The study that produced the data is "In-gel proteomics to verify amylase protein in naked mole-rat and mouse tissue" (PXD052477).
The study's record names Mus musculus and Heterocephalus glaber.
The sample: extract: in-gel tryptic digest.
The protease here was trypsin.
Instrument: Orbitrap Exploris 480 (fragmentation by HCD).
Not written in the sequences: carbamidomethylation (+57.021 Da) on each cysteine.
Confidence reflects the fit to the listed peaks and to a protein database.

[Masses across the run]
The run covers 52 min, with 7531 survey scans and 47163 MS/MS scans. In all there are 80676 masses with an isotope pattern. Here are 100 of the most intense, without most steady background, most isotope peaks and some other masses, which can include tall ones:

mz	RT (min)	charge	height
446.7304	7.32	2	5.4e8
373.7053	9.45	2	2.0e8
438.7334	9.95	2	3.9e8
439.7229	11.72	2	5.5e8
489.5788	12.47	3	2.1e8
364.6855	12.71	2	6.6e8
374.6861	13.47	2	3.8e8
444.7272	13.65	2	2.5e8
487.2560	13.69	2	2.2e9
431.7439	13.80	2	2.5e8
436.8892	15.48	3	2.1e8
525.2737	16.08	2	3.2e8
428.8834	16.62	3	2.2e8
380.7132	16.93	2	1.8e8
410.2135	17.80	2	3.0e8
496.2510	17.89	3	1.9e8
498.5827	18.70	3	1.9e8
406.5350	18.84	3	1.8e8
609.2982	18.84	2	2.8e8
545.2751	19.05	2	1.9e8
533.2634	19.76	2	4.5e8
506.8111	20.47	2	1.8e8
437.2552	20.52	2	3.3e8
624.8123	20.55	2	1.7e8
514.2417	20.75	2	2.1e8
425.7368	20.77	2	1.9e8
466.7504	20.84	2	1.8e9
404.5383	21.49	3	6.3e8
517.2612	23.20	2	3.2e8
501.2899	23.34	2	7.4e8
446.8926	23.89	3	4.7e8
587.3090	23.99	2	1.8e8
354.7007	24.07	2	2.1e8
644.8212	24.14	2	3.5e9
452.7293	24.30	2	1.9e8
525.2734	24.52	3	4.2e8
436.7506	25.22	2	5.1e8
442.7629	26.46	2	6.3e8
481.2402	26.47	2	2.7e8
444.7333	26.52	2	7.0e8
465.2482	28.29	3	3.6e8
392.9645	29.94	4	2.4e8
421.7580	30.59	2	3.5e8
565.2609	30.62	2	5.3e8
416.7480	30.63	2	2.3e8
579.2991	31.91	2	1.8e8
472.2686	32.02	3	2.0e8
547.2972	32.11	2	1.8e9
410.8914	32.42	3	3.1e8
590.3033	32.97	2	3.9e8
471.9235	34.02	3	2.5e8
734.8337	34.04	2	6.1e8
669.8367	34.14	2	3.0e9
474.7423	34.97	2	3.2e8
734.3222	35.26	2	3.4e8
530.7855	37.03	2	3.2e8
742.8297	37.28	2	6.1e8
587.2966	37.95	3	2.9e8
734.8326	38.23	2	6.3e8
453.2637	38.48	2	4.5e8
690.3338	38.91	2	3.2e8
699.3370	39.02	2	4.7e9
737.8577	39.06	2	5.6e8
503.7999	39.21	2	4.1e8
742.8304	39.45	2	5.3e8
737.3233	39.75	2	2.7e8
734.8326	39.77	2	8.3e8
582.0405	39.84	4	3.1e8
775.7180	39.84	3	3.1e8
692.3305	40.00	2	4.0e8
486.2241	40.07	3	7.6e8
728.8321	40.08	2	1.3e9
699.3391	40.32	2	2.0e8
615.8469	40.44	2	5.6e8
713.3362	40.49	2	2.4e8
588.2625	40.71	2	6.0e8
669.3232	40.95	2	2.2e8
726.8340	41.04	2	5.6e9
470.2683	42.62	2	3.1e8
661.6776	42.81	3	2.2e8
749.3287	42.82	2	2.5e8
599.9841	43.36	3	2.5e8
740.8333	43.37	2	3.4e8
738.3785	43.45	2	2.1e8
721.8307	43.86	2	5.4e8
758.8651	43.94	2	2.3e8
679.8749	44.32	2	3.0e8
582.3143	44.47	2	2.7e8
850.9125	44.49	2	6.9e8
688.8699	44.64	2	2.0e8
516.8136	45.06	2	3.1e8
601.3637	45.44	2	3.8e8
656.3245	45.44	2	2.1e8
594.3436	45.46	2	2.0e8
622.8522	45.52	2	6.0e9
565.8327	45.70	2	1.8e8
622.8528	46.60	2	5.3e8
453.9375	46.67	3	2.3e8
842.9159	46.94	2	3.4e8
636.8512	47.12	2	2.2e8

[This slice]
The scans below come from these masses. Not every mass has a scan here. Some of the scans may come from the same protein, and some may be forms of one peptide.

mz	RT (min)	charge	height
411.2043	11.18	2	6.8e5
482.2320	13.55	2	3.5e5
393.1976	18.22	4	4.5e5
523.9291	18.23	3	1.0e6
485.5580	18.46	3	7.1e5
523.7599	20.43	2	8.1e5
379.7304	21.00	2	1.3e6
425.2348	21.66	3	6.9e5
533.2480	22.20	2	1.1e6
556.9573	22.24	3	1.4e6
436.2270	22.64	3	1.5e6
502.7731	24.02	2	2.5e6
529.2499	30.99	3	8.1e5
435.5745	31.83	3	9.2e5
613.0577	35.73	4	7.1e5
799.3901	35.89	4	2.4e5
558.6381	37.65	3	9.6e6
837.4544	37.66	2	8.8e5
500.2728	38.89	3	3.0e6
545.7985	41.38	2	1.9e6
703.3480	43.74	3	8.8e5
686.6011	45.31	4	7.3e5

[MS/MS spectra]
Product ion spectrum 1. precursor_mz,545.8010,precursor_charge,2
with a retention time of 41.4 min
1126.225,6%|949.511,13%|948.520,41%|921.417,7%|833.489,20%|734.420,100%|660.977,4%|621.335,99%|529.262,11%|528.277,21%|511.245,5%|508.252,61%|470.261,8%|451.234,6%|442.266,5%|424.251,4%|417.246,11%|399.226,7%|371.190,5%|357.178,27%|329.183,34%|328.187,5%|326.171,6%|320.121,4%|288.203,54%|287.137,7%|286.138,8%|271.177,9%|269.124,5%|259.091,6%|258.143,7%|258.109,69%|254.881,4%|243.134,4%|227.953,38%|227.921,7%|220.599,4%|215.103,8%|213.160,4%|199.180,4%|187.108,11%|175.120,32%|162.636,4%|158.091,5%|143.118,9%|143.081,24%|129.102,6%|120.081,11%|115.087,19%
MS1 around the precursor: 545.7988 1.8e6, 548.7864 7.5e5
Ranked matches: {"AADVIIGFER": 0.99}
Annotation: a2 (115.087) | immonium F (120.081) | b2 (143.081) | y1-NH3 (158.091) | y1 (175.120) | int. DV-CO (187.108) | int. VI (213.160) | int. DV (215.103) | b3 (258.109) | int. ADV (286.138) | y2-NH3 (287.137) | int. DVI (328.187) | a4 (329.183) | b4 (357.178) | int. ADVI (399.226) | y7(2+) (417.246) | a5 (442.266) | y3 (451.234) | b5 (470.261) | y4 (508.252) | y5 (621.335) | y6 (734.420) | y7 (833.489) | y8 (948.520)

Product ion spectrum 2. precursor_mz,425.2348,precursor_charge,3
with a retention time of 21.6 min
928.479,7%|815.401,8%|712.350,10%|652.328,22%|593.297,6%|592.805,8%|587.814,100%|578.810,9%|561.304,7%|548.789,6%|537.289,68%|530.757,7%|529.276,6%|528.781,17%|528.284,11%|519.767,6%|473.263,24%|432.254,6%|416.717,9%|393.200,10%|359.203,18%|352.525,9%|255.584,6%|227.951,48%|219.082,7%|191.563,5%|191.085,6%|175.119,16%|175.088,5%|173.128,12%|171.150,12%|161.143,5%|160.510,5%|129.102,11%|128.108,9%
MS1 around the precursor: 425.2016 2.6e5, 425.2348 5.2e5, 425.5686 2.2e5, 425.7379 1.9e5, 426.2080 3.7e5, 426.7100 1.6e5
Ranked matches: {"VTQLDREGLSR": 0.99}
Annotation: a2 (173.128) | y1 (175.119) | y6(2+) (359.203) | y7(2+) (416.717) | y4 (432.254) | y8(2+) (473.263) | y9-H2O(2+) (528.284) | y9-NH3(2+) (528.781) | y9(2+) (537.289) | y5 (561.304) | y10-H2O(2+) (578.810) | y10(2+) (587.814) | y7-NH3 (815.401) | y8-NH3 (928.479)

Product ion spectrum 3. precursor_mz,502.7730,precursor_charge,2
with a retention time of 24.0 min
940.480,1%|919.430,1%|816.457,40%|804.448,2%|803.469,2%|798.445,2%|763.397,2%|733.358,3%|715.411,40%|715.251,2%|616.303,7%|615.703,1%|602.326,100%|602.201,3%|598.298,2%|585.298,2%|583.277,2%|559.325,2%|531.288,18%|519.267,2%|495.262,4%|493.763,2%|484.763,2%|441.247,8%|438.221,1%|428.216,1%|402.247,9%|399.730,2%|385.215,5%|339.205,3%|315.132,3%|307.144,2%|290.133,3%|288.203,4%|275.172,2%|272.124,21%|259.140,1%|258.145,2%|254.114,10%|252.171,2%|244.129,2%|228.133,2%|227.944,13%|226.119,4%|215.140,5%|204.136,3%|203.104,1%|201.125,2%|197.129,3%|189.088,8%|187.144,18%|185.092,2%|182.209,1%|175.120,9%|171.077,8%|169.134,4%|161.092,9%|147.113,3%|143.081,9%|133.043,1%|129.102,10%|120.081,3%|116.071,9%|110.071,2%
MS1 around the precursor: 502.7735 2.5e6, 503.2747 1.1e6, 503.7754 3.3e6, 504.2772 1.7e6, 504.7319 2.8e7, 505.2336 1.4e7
Ranked matches: {"STTIAENIR": 0.99}
Annotation: a2 (161.092) | b2-H2O (171.077) | y1 (175.120) | int. TT-H2O (185.092) | int. TI-CO (187.144) | b2 (189.088) | int. TI-H2O (197.129) | int. TT (203.104) | int. TI (215.140) | int. NI (228.133) | b3-H2O (272.124) | y2 (288.203) | b3 (290.133) | int. AEN (315.132) | y7-H2O(2+) (399.730) | y3 (402.247) | int. IAEN (428.216) | precursor-H2O(2+) (493.763) | y4 (531.288) | y5 (602.326) | y6 (715.411) | y7-H2O (798.445) | y7 (816.457)

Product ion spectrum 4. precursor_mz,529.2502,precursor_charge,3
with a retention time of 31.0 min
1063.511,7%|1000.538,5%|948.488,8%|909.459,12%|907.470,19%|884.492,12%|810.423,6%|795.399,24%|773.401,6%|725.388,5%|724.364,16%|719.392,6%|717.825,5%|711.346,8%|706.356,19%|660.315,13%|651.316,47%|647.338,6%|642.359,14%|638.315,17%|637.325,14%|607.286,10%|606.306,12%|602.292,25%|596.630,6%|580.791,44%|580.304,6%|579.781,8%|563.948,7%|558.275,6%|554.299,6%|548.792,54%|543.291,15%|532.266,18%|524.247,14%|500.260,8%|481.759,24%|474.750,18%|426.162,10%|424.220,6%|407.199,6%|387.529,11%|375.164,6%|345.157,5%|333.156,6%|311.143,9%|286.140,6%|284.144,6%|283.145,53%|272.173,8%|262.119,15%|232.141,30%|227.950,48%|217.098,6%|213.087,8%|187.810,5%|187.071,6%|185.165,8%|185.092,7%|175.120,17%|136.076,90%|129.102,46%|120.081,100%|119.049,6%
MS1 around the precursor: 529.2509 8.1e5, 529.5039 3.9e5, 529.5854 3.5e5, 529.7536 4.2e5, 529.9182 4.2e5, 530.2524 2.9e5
Ranked matches: {"FYDPDGGKVM(+15.99)IDGR": 0.99}
Annotation: immonium F (120.081) | immonium Y (136.076) | y1 (175.120) | int. DP-CO (185.092) | int. DP (213.087) | y2 (232.141) | a2 (283.145) | int. IDG (286.140) | b2 (311.143) | y11(3+) (387.529) | b3 (426.162) | y9(2+) (474.750) | y10(2+) (532.266) | y5-CH4SO (543.291) | y11-CH4SO(2+) (548.792) | y11(2+) (580.791) | y12-CH4SO(2+) (606.306) | y5 (607.286) | y12(2+) (638.315) | y6-CH4SO (642.359) | y6 (706.356) | y9-CH4SO (884.492) | y9 (948.488) | y10 (1063.511)
Looks chimeric with: FNASIAYDR, 2+, precursor 528.76. Ions: b2 (262.119) | b3 (333.156) | y4 (524.247) | y6 (724.364) | y7 (795.399)

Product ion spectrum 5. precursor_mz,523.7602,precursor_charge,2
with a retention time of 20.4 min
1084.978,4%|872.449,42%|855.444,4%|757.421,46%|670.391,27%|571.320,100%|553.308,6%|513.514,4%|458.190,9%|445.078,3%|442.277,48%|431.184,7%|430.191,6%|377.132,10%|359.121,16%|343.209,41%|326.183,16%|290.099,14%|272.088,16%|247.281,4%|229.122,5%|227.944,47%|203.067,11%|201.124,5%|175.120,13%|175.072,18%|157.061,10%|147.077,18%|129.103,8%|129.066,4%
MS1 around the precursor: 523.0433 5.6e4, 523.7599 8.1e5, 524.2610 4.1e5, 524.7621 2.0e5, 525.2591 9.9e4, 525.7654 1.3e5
Ranked matches: {"SSDSVEVPAR": 0.99}
Annotation: a2 (147.077) | b2-H2O (157.061) | b2 (175.072) | y1 (175.120) | int. SD (203.067) | b3-H2O (272.088) | b3 (290.099) | y3-NH3 (326.183) | y3 (343.209) | b4-H2O (359.121) | b4 (377.132) | y4 (442.277) | b5-H2O (458.190) | y5-H2O (553.308) | y5 (571.320) | y6 (670.391) | y7 (757.421) | y8 (872.449)

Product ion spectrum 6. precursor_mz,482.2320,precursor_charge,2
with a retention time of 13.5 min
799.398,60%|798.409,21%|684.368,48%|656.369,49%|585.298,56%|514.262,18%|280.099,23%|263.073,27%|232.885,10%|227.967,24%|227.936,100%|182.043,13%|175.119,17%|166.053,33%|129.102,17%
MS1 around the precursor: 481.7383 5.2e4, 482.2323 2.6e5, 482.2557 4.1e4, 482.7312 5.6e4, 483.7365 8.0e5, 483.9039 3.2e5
Ranked matches: {"ERVEAVNM(+15.99)": 0.99}
Annotation: y1 (166.053) | y2-NH3 (263.073) | y2 (280.099) | b4 (514.262) | b5 (585.298) | a6 (656.369) | b6 (684.368) | b7 (798.409)

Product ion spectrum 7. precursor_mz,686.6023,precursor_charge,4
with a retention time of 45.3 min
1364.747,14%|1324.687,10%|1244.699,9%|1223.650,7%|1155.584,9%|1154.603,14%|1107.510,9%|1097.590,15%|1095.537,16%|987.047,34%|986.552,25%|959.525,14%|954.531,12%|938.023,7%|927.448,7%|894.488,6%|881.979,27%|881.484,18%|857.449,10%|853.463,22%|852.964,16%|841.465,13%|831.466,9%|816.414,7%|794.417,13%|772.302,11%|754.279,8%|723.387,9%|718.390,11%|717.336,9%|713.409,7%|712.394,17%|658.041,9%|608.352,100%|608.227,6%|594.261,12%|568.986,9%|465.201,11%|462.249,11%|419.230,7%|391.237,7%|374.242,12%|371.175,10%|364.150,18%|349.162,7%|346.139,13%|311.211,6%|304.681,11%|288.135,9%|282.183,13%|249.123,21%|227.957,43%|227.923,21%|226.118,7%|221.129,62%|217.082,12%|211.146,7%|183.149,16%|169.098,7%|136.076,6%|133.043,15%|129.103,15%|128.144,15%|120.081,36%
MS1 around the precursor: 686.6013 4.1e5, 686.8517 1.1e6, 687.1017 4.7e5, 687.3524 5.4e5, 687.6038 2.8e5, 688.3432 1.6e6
Ranked matches: {"TFDTFCPLGPALVTKDSVADPHNLK": 0.99}
Annotation: immonium F (120.081) | y1-H2O (129.103) | immonium C(cam) (133.043) | int. PA (169.098) | int. PL-CO (183.149) | int. PL (211.146) | int. DT (217.082) | a2 (221.129) | int. GPA (226.118) | b2 (249.123) | int. PAL (282.183) | y5(2+) (304.681) | b3-H2O (346.139) | int. PHN (349.162) | b3 (364.150) | int. CPL (371.175) | y3 (374.242) | int. PHNL (462.249) | b4 (465.201) | y16(3+) (568.986) | b5-H2O (594.261) | y5 (608.352) | y19(3+) (658.041) | y13(2+) (712.394) | y6 (723.387) | b6-H2O (754.279) | b6 (772.302) | y7 (794.417) | b15-NH3(2+) (816.414) | y16(2+) (852.964) | y16(2+) 13C (853.463) | y17(2+) (881.484) | y17(2+) 13C (881.979) | y18(2+) (938.023) | y19(2+) (986.552) | y19(2+) 13C (987.047) | y10 (1095.537) | y11 (1223.650) | y12 (1324.687)

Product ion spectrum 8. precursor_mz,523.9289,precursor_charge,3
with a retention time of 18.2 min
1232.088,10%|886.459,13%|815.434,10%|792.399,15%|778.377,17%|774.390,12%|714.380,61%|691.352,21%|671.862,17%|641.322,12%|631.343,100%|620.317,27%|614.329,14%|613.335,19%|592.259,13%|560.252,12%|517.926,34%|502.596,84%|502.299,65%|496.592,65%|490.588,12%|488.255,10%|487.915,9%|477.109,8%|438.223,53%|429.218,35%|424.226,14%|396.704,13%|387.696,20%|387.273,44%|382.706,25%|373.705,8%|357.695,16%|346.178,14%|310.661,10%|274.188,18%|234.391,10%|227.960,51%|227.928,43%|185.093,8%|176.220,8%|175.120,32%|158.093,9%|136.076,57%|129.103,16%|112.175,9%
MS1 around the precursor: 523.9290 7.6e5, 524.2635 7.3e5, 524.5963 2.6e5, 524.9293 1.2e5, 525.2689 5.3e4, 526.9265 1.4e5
Ranked matches: {"YGRKDATM(+15.99)EDIVR": 0.99}
Annotation: immonium Y (136.076) | y1-NH3 (158.093) | y1 (175.120) | y2 (274.188) | b5(2+) (310.661) | b6(2+) (346.178) | y3 (387.273) | b7-H2O(2+) (387.696) | b7(2+) (396.704) | y4 (502.299) | precursor-CH4SO(3+) (502.596) | precursor-H2O(3+) (517.926) | b10(2+) (592.259) | y5-H2O (613.335) | b5 (620.317) | y5 (631.343) | b6 (691.352) | y6-CH4SO (714.380) | b7-H2O (774.390) | y6 (778.377) | b7 (792.399) | y8-CH4SO (886.459)

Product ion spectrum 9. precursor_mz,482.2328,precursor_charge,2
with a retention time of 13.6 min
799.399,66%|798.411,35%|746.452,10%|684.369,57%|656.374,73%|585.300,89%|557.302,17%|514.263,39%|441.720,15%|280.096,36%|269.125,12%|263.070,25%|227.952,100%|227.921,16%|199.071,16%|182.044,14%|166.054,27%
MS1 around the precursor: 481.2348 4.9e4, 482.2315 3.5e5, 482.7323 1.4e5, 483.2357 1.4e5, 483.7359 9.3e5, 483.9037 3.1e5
Same precursor as scan 6 and at about the same time. Recurring here: scan 6's b4, b5, b6, b7, y1 and y2.
Ranked matches: {"ERVEAVNM(+15.99)": 0.99}
Annotation: y1 (166.054) | y2-NH3 (263.070) | b2-NH3 (269.125) | y2 (280.096) | b4 (514.263) | a5 (557.302) | b5 (585.300) | a6 (656.374) | b6 (684.369) | b7 (798.411)

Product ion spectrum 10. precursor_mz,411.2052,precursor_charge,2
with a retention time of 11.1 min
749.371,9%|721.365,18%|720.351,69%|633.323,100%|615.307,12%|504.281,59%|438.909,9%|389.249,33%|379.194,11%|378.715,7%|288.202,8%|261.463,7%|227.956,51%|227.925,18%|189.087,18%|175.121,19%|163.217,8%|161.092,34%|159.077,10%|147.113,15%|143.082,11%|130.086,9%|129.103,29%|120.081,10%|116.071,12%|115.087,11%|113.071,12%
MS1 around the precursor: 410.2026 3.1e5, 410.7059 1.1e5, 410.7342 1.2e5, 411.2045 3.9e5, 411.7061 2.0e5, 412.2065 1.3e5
Ranked matches: {"TSEDTIR": 0.99}
Annotation: a2 (161.092) | y1 (175.121) | b2 (189.087) | y2 (288.202) | y3 (389.249) | y4 (504.281) | y5-H2O (615.307) | y5 (633.323) | y6 (720.351)

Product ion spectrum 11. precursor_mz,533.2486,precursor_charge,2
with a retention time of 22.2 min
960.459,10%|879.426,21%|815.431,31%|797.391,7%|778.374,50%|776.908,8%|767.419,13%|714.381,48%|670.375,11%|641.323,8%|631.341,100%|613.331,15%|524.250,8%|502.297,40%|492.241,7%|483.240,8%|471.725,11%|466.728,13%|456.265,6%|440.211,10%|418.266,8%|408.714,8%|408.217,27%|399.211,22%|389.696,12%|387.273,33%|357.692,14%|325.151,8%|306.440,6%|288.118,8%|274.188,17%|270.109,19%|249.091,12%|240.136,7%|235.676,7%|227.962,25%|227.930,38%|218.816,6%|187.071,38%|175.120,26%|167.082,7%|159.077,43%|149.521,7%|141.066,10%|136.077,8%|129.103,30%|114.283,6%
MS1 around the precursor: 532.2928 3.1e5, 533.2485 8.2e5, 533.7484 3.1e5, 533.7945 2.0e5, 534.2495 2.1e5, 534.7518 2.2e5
Compared with scan 8, this peptide measures about 504.28 Da lighter. The peaks in common include scan 8's y1, y2, y3, y4, y5 and y6. Moved by the same mass: scan 8's b6 to 187.071 (b2 here), b7 to 288.118 (b3 here).
Ranked matches: {"DATM(+15.99)EDIVR": 0.99}
Annotation: a2 (159.077) | y1 (175.120) | b2 (187.071) | int. TM(+15.99) (249.091) | b3-H2O (270.109) | y2 (274.188) | b3 (288.118) | y6-CH4SO(2+) (357.692) | y3 (387.273) | y6(2+) (389.696) | y7-CH4SO(2+) (408.217) | y7(2+) (440.211) | y8-H2O(2+) (466.728) | y4 (502.297) | precursor-H2O(2+) (524.250) | y5-H2O (613.331) | y5 (631.341) | y6-CH4SO (714.381) | y6 (778.374) | y7-CH4SO (815.431) | y7 (879.426)

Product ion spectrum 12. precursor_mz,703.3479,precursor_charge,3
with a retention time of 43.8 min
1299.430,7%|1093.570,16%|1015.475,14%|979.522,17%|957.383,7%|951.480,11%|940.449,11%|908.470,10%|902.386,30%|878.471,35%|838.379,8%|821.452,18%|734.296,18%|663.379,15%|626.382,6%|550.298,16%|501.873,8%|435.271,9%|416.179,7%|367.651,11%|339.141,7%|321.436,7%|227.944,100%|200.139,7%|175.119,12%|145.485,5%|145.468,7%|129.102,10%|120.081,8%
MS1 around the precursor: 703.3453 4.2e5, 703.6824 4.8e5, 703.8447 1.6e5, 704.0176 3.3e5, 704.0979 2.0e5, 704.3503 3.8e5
Ranked matches: {"M(+15.99)RPM(+15.99)EGPALNTGSALDFIR": 0.99}
Annotation: immonium F (120.081) | y1 (175.119) | b5(2+) (339.141) | b6(2+) (367.651) | b7(2+) (416.179) | y3 (435.271) | y4 (550.298) | y5 (663.379) | b6 (734.296) | y7 (821.452) | y8 (878.471) | b8 (902.386) | y9 (979.522) | b9 (1015.475) | y10 (1093.570)

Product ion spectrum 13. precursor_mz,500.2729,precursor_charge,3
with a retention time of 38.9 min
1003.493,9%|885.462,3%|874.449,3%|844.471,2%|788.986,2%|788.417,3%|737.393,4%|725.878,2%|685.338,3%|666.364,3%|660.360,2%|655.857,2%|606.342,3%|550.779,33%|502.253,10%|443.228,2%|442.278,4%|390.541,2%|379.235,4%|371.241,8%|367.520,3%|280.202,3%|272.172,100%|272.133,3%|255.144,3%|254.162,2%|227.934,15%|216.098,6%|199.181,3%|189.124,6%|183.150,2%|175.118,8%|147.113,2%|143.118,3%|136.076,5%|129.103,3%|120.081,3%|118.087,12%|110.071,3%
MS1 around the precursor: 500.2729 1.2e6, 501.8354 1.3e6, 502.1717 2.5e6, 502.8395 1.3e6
Ranked matches: {"SQLSHLAHEPPLAV": 0.99}
Annotation: immonium H (110.071) | y1 (118.087) | y2 (189.124) | b2 (216.098) | int. PPLA (379.235) | b9(2+) (502.253) | b10(2+) (550.779) | b12(2+) (655.857) | b6 (666.364) | b7 (737.393) | b8 (874.449) | b9 (1003.493)

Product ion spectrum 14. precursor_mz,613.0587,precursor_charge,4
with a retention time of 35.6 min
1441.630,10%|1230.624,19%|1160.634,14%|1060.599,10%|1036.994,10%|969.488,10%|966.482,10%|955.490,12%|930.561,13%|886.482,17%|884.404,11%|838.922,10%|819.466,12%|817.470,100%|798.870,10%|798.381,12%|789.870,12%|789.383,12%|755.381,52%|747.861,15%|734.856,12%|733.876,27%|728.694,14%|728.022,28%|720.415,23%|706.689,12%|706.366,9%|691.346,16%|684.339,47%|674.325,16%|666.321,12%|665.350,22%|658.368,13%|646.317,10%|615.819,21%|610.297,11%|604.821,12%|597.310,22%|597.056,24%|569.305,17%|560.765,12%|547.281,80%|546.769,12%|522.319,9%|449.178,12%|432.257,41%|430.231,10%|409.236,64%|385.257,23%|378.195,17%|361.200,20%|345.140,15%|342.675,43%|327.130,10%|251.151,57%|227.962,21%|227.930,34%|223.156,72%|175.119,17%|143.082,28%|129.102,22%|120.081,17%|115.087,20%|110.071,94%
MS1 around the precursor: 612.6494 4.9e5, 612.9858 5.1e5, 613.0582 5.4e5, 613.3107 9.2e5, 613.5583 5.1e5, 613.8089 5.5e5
Ranked matches: {"HIQATDAM(+15.99)VHVAGFTVAHDVSAR": 0.99}
Annotation: immonium H (110.071) | immonium F (120.081) | y1 (175.119) | a2 (223.156) | b2 (251.151) | y6(2+) (342.675) | b3-H2O (361.200) | y7(2+) (378.195) | y4 (432.257) | y5 (547.281) | b10(2+) (560.765) | precursor-CH4SO(4+) (597.056) | precursor-CH4SO(4+) 13C (597.310) | b11(2+) (610.297) | y12(2+) (615.819) | y13(2+) (665.350) | b6 (666.321) | b13(2+) (674.325) | y6 (684.339) | y14(2+) (733.876) | b14(2+) (747.861) | y7 (755.381) | b15-H2O(2+) (789.383) | b15-NH3(2+) (789.870) | b15(2+) (798.381) | b16-H2O(2+) (838.922) | b8 (884.404) | y9 (955.490) | y12 (1230.624)
Looks chimeric with: AASDIAM(+15.99)TELPPTHPIR, 3+, precursor 612.65. Ions: b2 (143.082) | b4 (345.140) | y3 (385.257) | y4 (522.319) | y6 (720.415) | y7 (817.470)

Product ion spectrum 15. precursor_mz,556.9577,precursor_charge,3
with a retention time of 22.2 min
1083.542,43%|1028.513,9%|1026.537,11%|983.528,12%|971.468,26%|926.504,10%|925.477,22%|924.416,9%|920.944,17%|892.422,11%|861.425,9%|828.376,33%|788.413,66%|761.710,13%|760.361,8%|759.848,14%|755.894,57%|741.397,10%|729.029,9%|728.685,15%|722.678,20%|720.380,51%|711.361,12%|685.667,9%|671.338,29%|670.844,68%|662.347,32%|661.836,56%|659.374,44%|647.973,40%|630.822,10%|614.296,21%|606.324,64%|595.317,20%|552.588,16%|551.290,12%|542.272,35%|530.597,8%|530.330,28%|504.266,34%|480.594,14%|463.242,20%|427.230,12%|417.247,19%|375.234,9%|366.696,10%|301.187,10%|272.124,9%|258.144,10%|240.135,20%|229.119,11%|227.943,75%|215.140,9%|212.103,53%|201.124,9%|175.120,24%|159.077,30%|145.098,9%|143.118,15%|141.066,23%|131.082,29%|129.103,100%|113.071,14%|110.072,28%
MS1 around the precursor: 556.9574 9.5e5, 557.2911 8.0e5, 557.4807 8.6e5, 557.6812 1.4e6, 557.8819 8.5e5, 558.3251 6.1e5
Ranked matches: {"GTAVEKGTHEELLER": 0.99}
Annotation: immonium H (110.072) | a2 (131.082) | b2-H2O (141.066) | b2 (159.077) | y1 (175.120) | int. VE-CO (201.124) | b3-H2O (212.103) | int. VE (229.119) | int. EK-H2O (240.135) | int. EK (258.144) | y3 (417.247) | y7(2+) (463.242) | y13(3+) (504.266) | y4 (530.330) | y9(2+) (542.272) | y10(2+) (606.324) | y5 (659.374) | y11-H2O(2+) (661.836) | y11(2+) (670.844) | y12(2+) (720.380) | y13(2+) (755.894) | y6 (788.413) | y7 (925.477) | y9 (1083.542)

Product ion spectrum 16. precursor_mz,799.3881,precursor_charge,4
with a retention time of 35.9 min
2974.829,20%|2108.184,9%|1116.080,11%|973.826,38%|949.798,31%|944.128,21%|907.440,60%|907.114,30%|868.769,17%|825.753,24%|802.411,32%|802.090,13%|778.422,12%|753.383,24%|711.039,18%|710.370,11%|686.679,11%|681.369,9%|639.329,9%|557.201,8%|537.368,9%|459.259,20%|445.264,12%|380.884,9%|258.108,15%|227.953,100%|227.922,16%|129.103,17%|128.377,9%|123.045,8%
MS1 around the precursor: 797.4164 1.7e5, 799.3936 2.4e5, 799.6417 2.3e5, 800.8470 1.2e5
Ranked matches: no peptide assigned

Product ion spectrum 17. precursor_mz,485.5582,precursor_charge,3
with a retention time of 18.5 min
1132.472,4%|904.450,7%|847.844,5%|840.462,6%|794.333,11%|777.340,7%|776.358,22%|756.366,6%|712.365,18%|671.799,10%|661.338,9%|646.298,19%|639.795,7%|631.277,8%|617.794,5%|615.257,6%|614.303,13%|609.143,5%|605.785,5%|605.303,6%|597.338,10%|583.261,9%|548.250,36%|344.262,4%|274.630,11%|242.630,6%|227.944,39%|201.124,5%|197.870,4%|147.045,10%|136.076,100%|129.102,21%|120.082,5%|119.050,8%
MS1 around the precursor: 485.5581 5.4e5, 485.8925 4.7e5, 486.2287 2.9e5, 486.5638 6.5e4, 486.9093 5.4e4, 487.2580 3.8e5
Ranked matches: {"YGDNTKDIPM(+15.99)ER": 0.99}
Annotation: immonium Y (136.076) | y4-CH4SO(2+) (242.630) | y4(2+) (274.630) | y4 (548.250) | y5-CH4SO (597.338) | y11-CH4SO(2+) (614.303) | y10(2+) (617.794) | y11(2+) (646.298) | y5 (661.338) | y6-CH4SO (712.365) | y6 (776.358) | b7 (794.333) | y7-CH4SO (840.462) | y7 (904.450)

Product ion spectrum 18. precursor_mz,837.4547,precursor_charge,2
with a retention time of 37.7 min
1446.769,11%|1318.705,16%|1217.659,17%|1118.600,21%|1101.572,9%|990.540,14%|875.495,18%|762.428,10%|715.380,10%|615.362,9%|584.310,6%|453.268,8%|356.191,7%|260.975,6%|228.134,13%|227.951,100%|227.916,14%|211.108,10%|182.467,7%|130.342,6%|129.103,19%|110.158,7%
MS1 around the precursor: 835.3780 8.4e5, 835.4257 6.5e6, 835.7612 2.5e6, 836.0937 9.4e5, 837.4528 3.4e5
Ranked matches: {"VQQTVQDLFGRAPSK": 0.99}
Annotation: y1-H2O (129.103) | b2-NH3 (211.108) | b2 (228.134) | b3 (356.191) | y6 (615.362) | y13-NH3(2+) (715.380) | y7 (762.428) | y8 (875.495) | y9 (990.540) | y10-NH3 (1101.572) | y10 (1118.600) | y11 (1217.659) | y12 (1318.705) | y13 (1446.769)

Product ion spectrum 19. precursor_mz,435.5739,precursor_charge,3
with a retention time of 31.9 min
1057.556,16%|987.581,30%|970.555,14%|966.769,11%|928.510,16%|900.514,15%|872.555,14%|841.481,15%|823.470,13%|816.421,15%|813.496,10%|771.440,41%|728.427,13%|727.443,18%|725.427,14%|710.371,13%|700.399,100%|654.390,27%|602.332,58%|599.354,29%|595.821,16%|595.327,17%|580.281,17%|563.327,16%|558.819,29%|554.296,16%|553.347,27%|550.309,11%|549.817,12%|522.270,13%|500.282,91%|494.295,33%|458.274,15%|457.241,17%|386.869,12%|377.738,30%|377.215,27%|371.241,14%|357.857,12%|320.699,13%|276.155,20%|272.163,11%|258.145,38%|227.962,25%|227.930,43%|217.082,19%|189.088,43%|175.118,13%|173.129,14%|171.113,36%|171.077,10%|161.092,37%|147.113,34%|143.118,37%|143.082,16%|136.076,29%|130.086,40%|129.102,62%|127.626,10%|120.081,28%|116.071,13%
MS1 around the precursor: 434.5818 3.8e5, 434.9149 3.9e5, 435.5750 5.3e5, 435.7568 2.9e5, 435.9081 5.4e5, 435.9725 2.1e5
Relative to scan 10, the neutral mass is about 483.30 Da heavier. Recurring here: that scan's b2. Moved by the same mass: scan 10's y3 to 872.555 (y7 here), y4 to 987.581 (y8 here).
Ranked matches: {"TSEDTIRLIEK": 0.99}
Annotation: y1-H2O (129.102) | y1-NH3 (130.086) | y1 (147.113) | a2 (161.092) | b2-H2O (171.077) | b2 (189.088) | y2-H2O (258.145) | y2 (276.155) | int. TIR (371.241) | y8(2+) (494.295) | y9-H2O(2+) (549.817) | y9-NH3(2+) (550.309) | y9(2+) (558.819) | y10(2+) (602.332) | y7 (872.555) | y8-NH3 (970.555) | y8 (987.581)

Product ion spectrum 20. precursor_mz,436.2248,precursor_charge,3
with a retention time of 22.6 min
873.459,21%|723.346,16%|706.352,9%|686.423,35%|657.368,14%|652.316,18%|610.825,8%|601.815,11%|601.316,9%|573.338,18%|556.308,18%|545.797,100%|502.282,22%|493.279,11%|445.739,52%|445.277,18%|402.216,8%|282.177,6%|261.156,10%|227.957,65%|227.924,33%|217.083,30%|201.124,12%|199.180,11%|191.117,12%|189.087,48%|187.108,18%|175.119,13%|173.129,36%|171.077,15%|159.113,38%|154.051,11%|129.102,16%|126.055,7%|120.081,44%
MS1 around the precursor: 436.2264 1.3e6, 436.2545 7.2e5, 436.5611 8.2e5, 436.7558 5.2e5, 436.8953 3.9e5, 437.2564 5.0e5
Ranked matches: not identified

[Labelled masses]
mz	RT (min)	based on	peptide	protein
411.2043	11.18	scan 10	TSEDTIR	Mrrf
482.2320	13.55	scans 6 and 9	ERVEAVNM(+15.99)	Hspa9
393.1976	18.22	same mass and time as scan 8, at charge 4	YGRKDATM(+15.99)EDIVR	Abcb11
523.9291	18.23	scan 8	YGRKDATM(+15.99)EDIVR	Abcb11
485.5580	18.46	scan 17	YGDNTKDIPM(+15.99)ER	Abcb11
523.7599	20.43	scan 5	SSDSVEVPAR	Col6a3
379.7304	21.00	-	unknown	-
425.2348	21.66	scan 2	VTQLDREGLSR	Col6a3
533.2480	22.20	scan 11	DATM(+15.99)EDIVR	Abcb11
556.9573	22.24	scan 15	GTAVEKGTHEELLER	Abcb11
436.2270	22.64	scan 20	unknown	-
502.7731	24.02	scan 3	STTIAENIR	Abcb11 (or a close relative)
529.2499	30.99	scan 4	FYDPDGGKVM(+15.99)IDGR	Abcb11
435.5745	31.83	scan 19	TSEDTIRLIEK	Mrrf
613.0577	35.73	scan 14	HIQATDAM(+15.99)VHVAGFTVAHDVSAR	FAHD2A
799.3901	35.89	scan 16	unknown	-
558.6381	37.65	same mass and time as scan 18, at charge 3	VQQTVQDLFGRAPSK	Hspa9
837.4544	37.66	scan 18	VQQTVQDLFGRAPSK	Hspa9
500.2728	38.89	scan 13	SQLSHLAHEPPLAV	Abcb11
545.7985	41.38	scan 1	AADVIIGFER	Abcb11
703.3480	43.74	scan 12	M(+15.99)RPM(+15.99)EGPALNTGSALDFIR	Col6a3
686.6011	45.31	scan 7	TFDTFCPLGPALVTKDSVADPHNLK	FAHD2A

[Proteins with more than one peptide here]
- Scans 1, 3, 4, 8, 11, 13, 15 and 17: 8 peptides of Bile salt export pump (Abcb11, A0AAX6R0R1, Heterocephalus glaber). These scans cover residues 509-530, 622-646, 702-715, 1136-1149 and 1183-1194 of its 1328 residues. 1 of the peptides could also come from a close relative.
- Scans 2, 5 and 12: 3 peptides of Collagen alpha-3(VI) chain (Col6a3, A0AAX6S4S0, Heterocephalus glaber). These scans cover residues 513-531, 950-959 and 1203-1213 of its 3171 residues.
- Scans 6, 9 and 18: 2 peptides of Stress-70 protein, mitochondrial (Hspa9, P38647, Mus musculus). These scans cover residues 395-409 and 577-584 of its 679 residues.
- Scans 7 and 14: 2 peptides of Fumarylacetoacetate hydrolase domain-containing protein 2A (FAHD2A, G5APT7, Heterocephalus glaber). These scans cover residues 172-194 and 210-234 of its 314 residues.
- Scans 10 and 19: 2 peptides of Ribosome-recycling factor, mitochondrial (Mrrf, Q9D6S7, Mus musculus). These scans cover residues 226-236 of its 262 residues.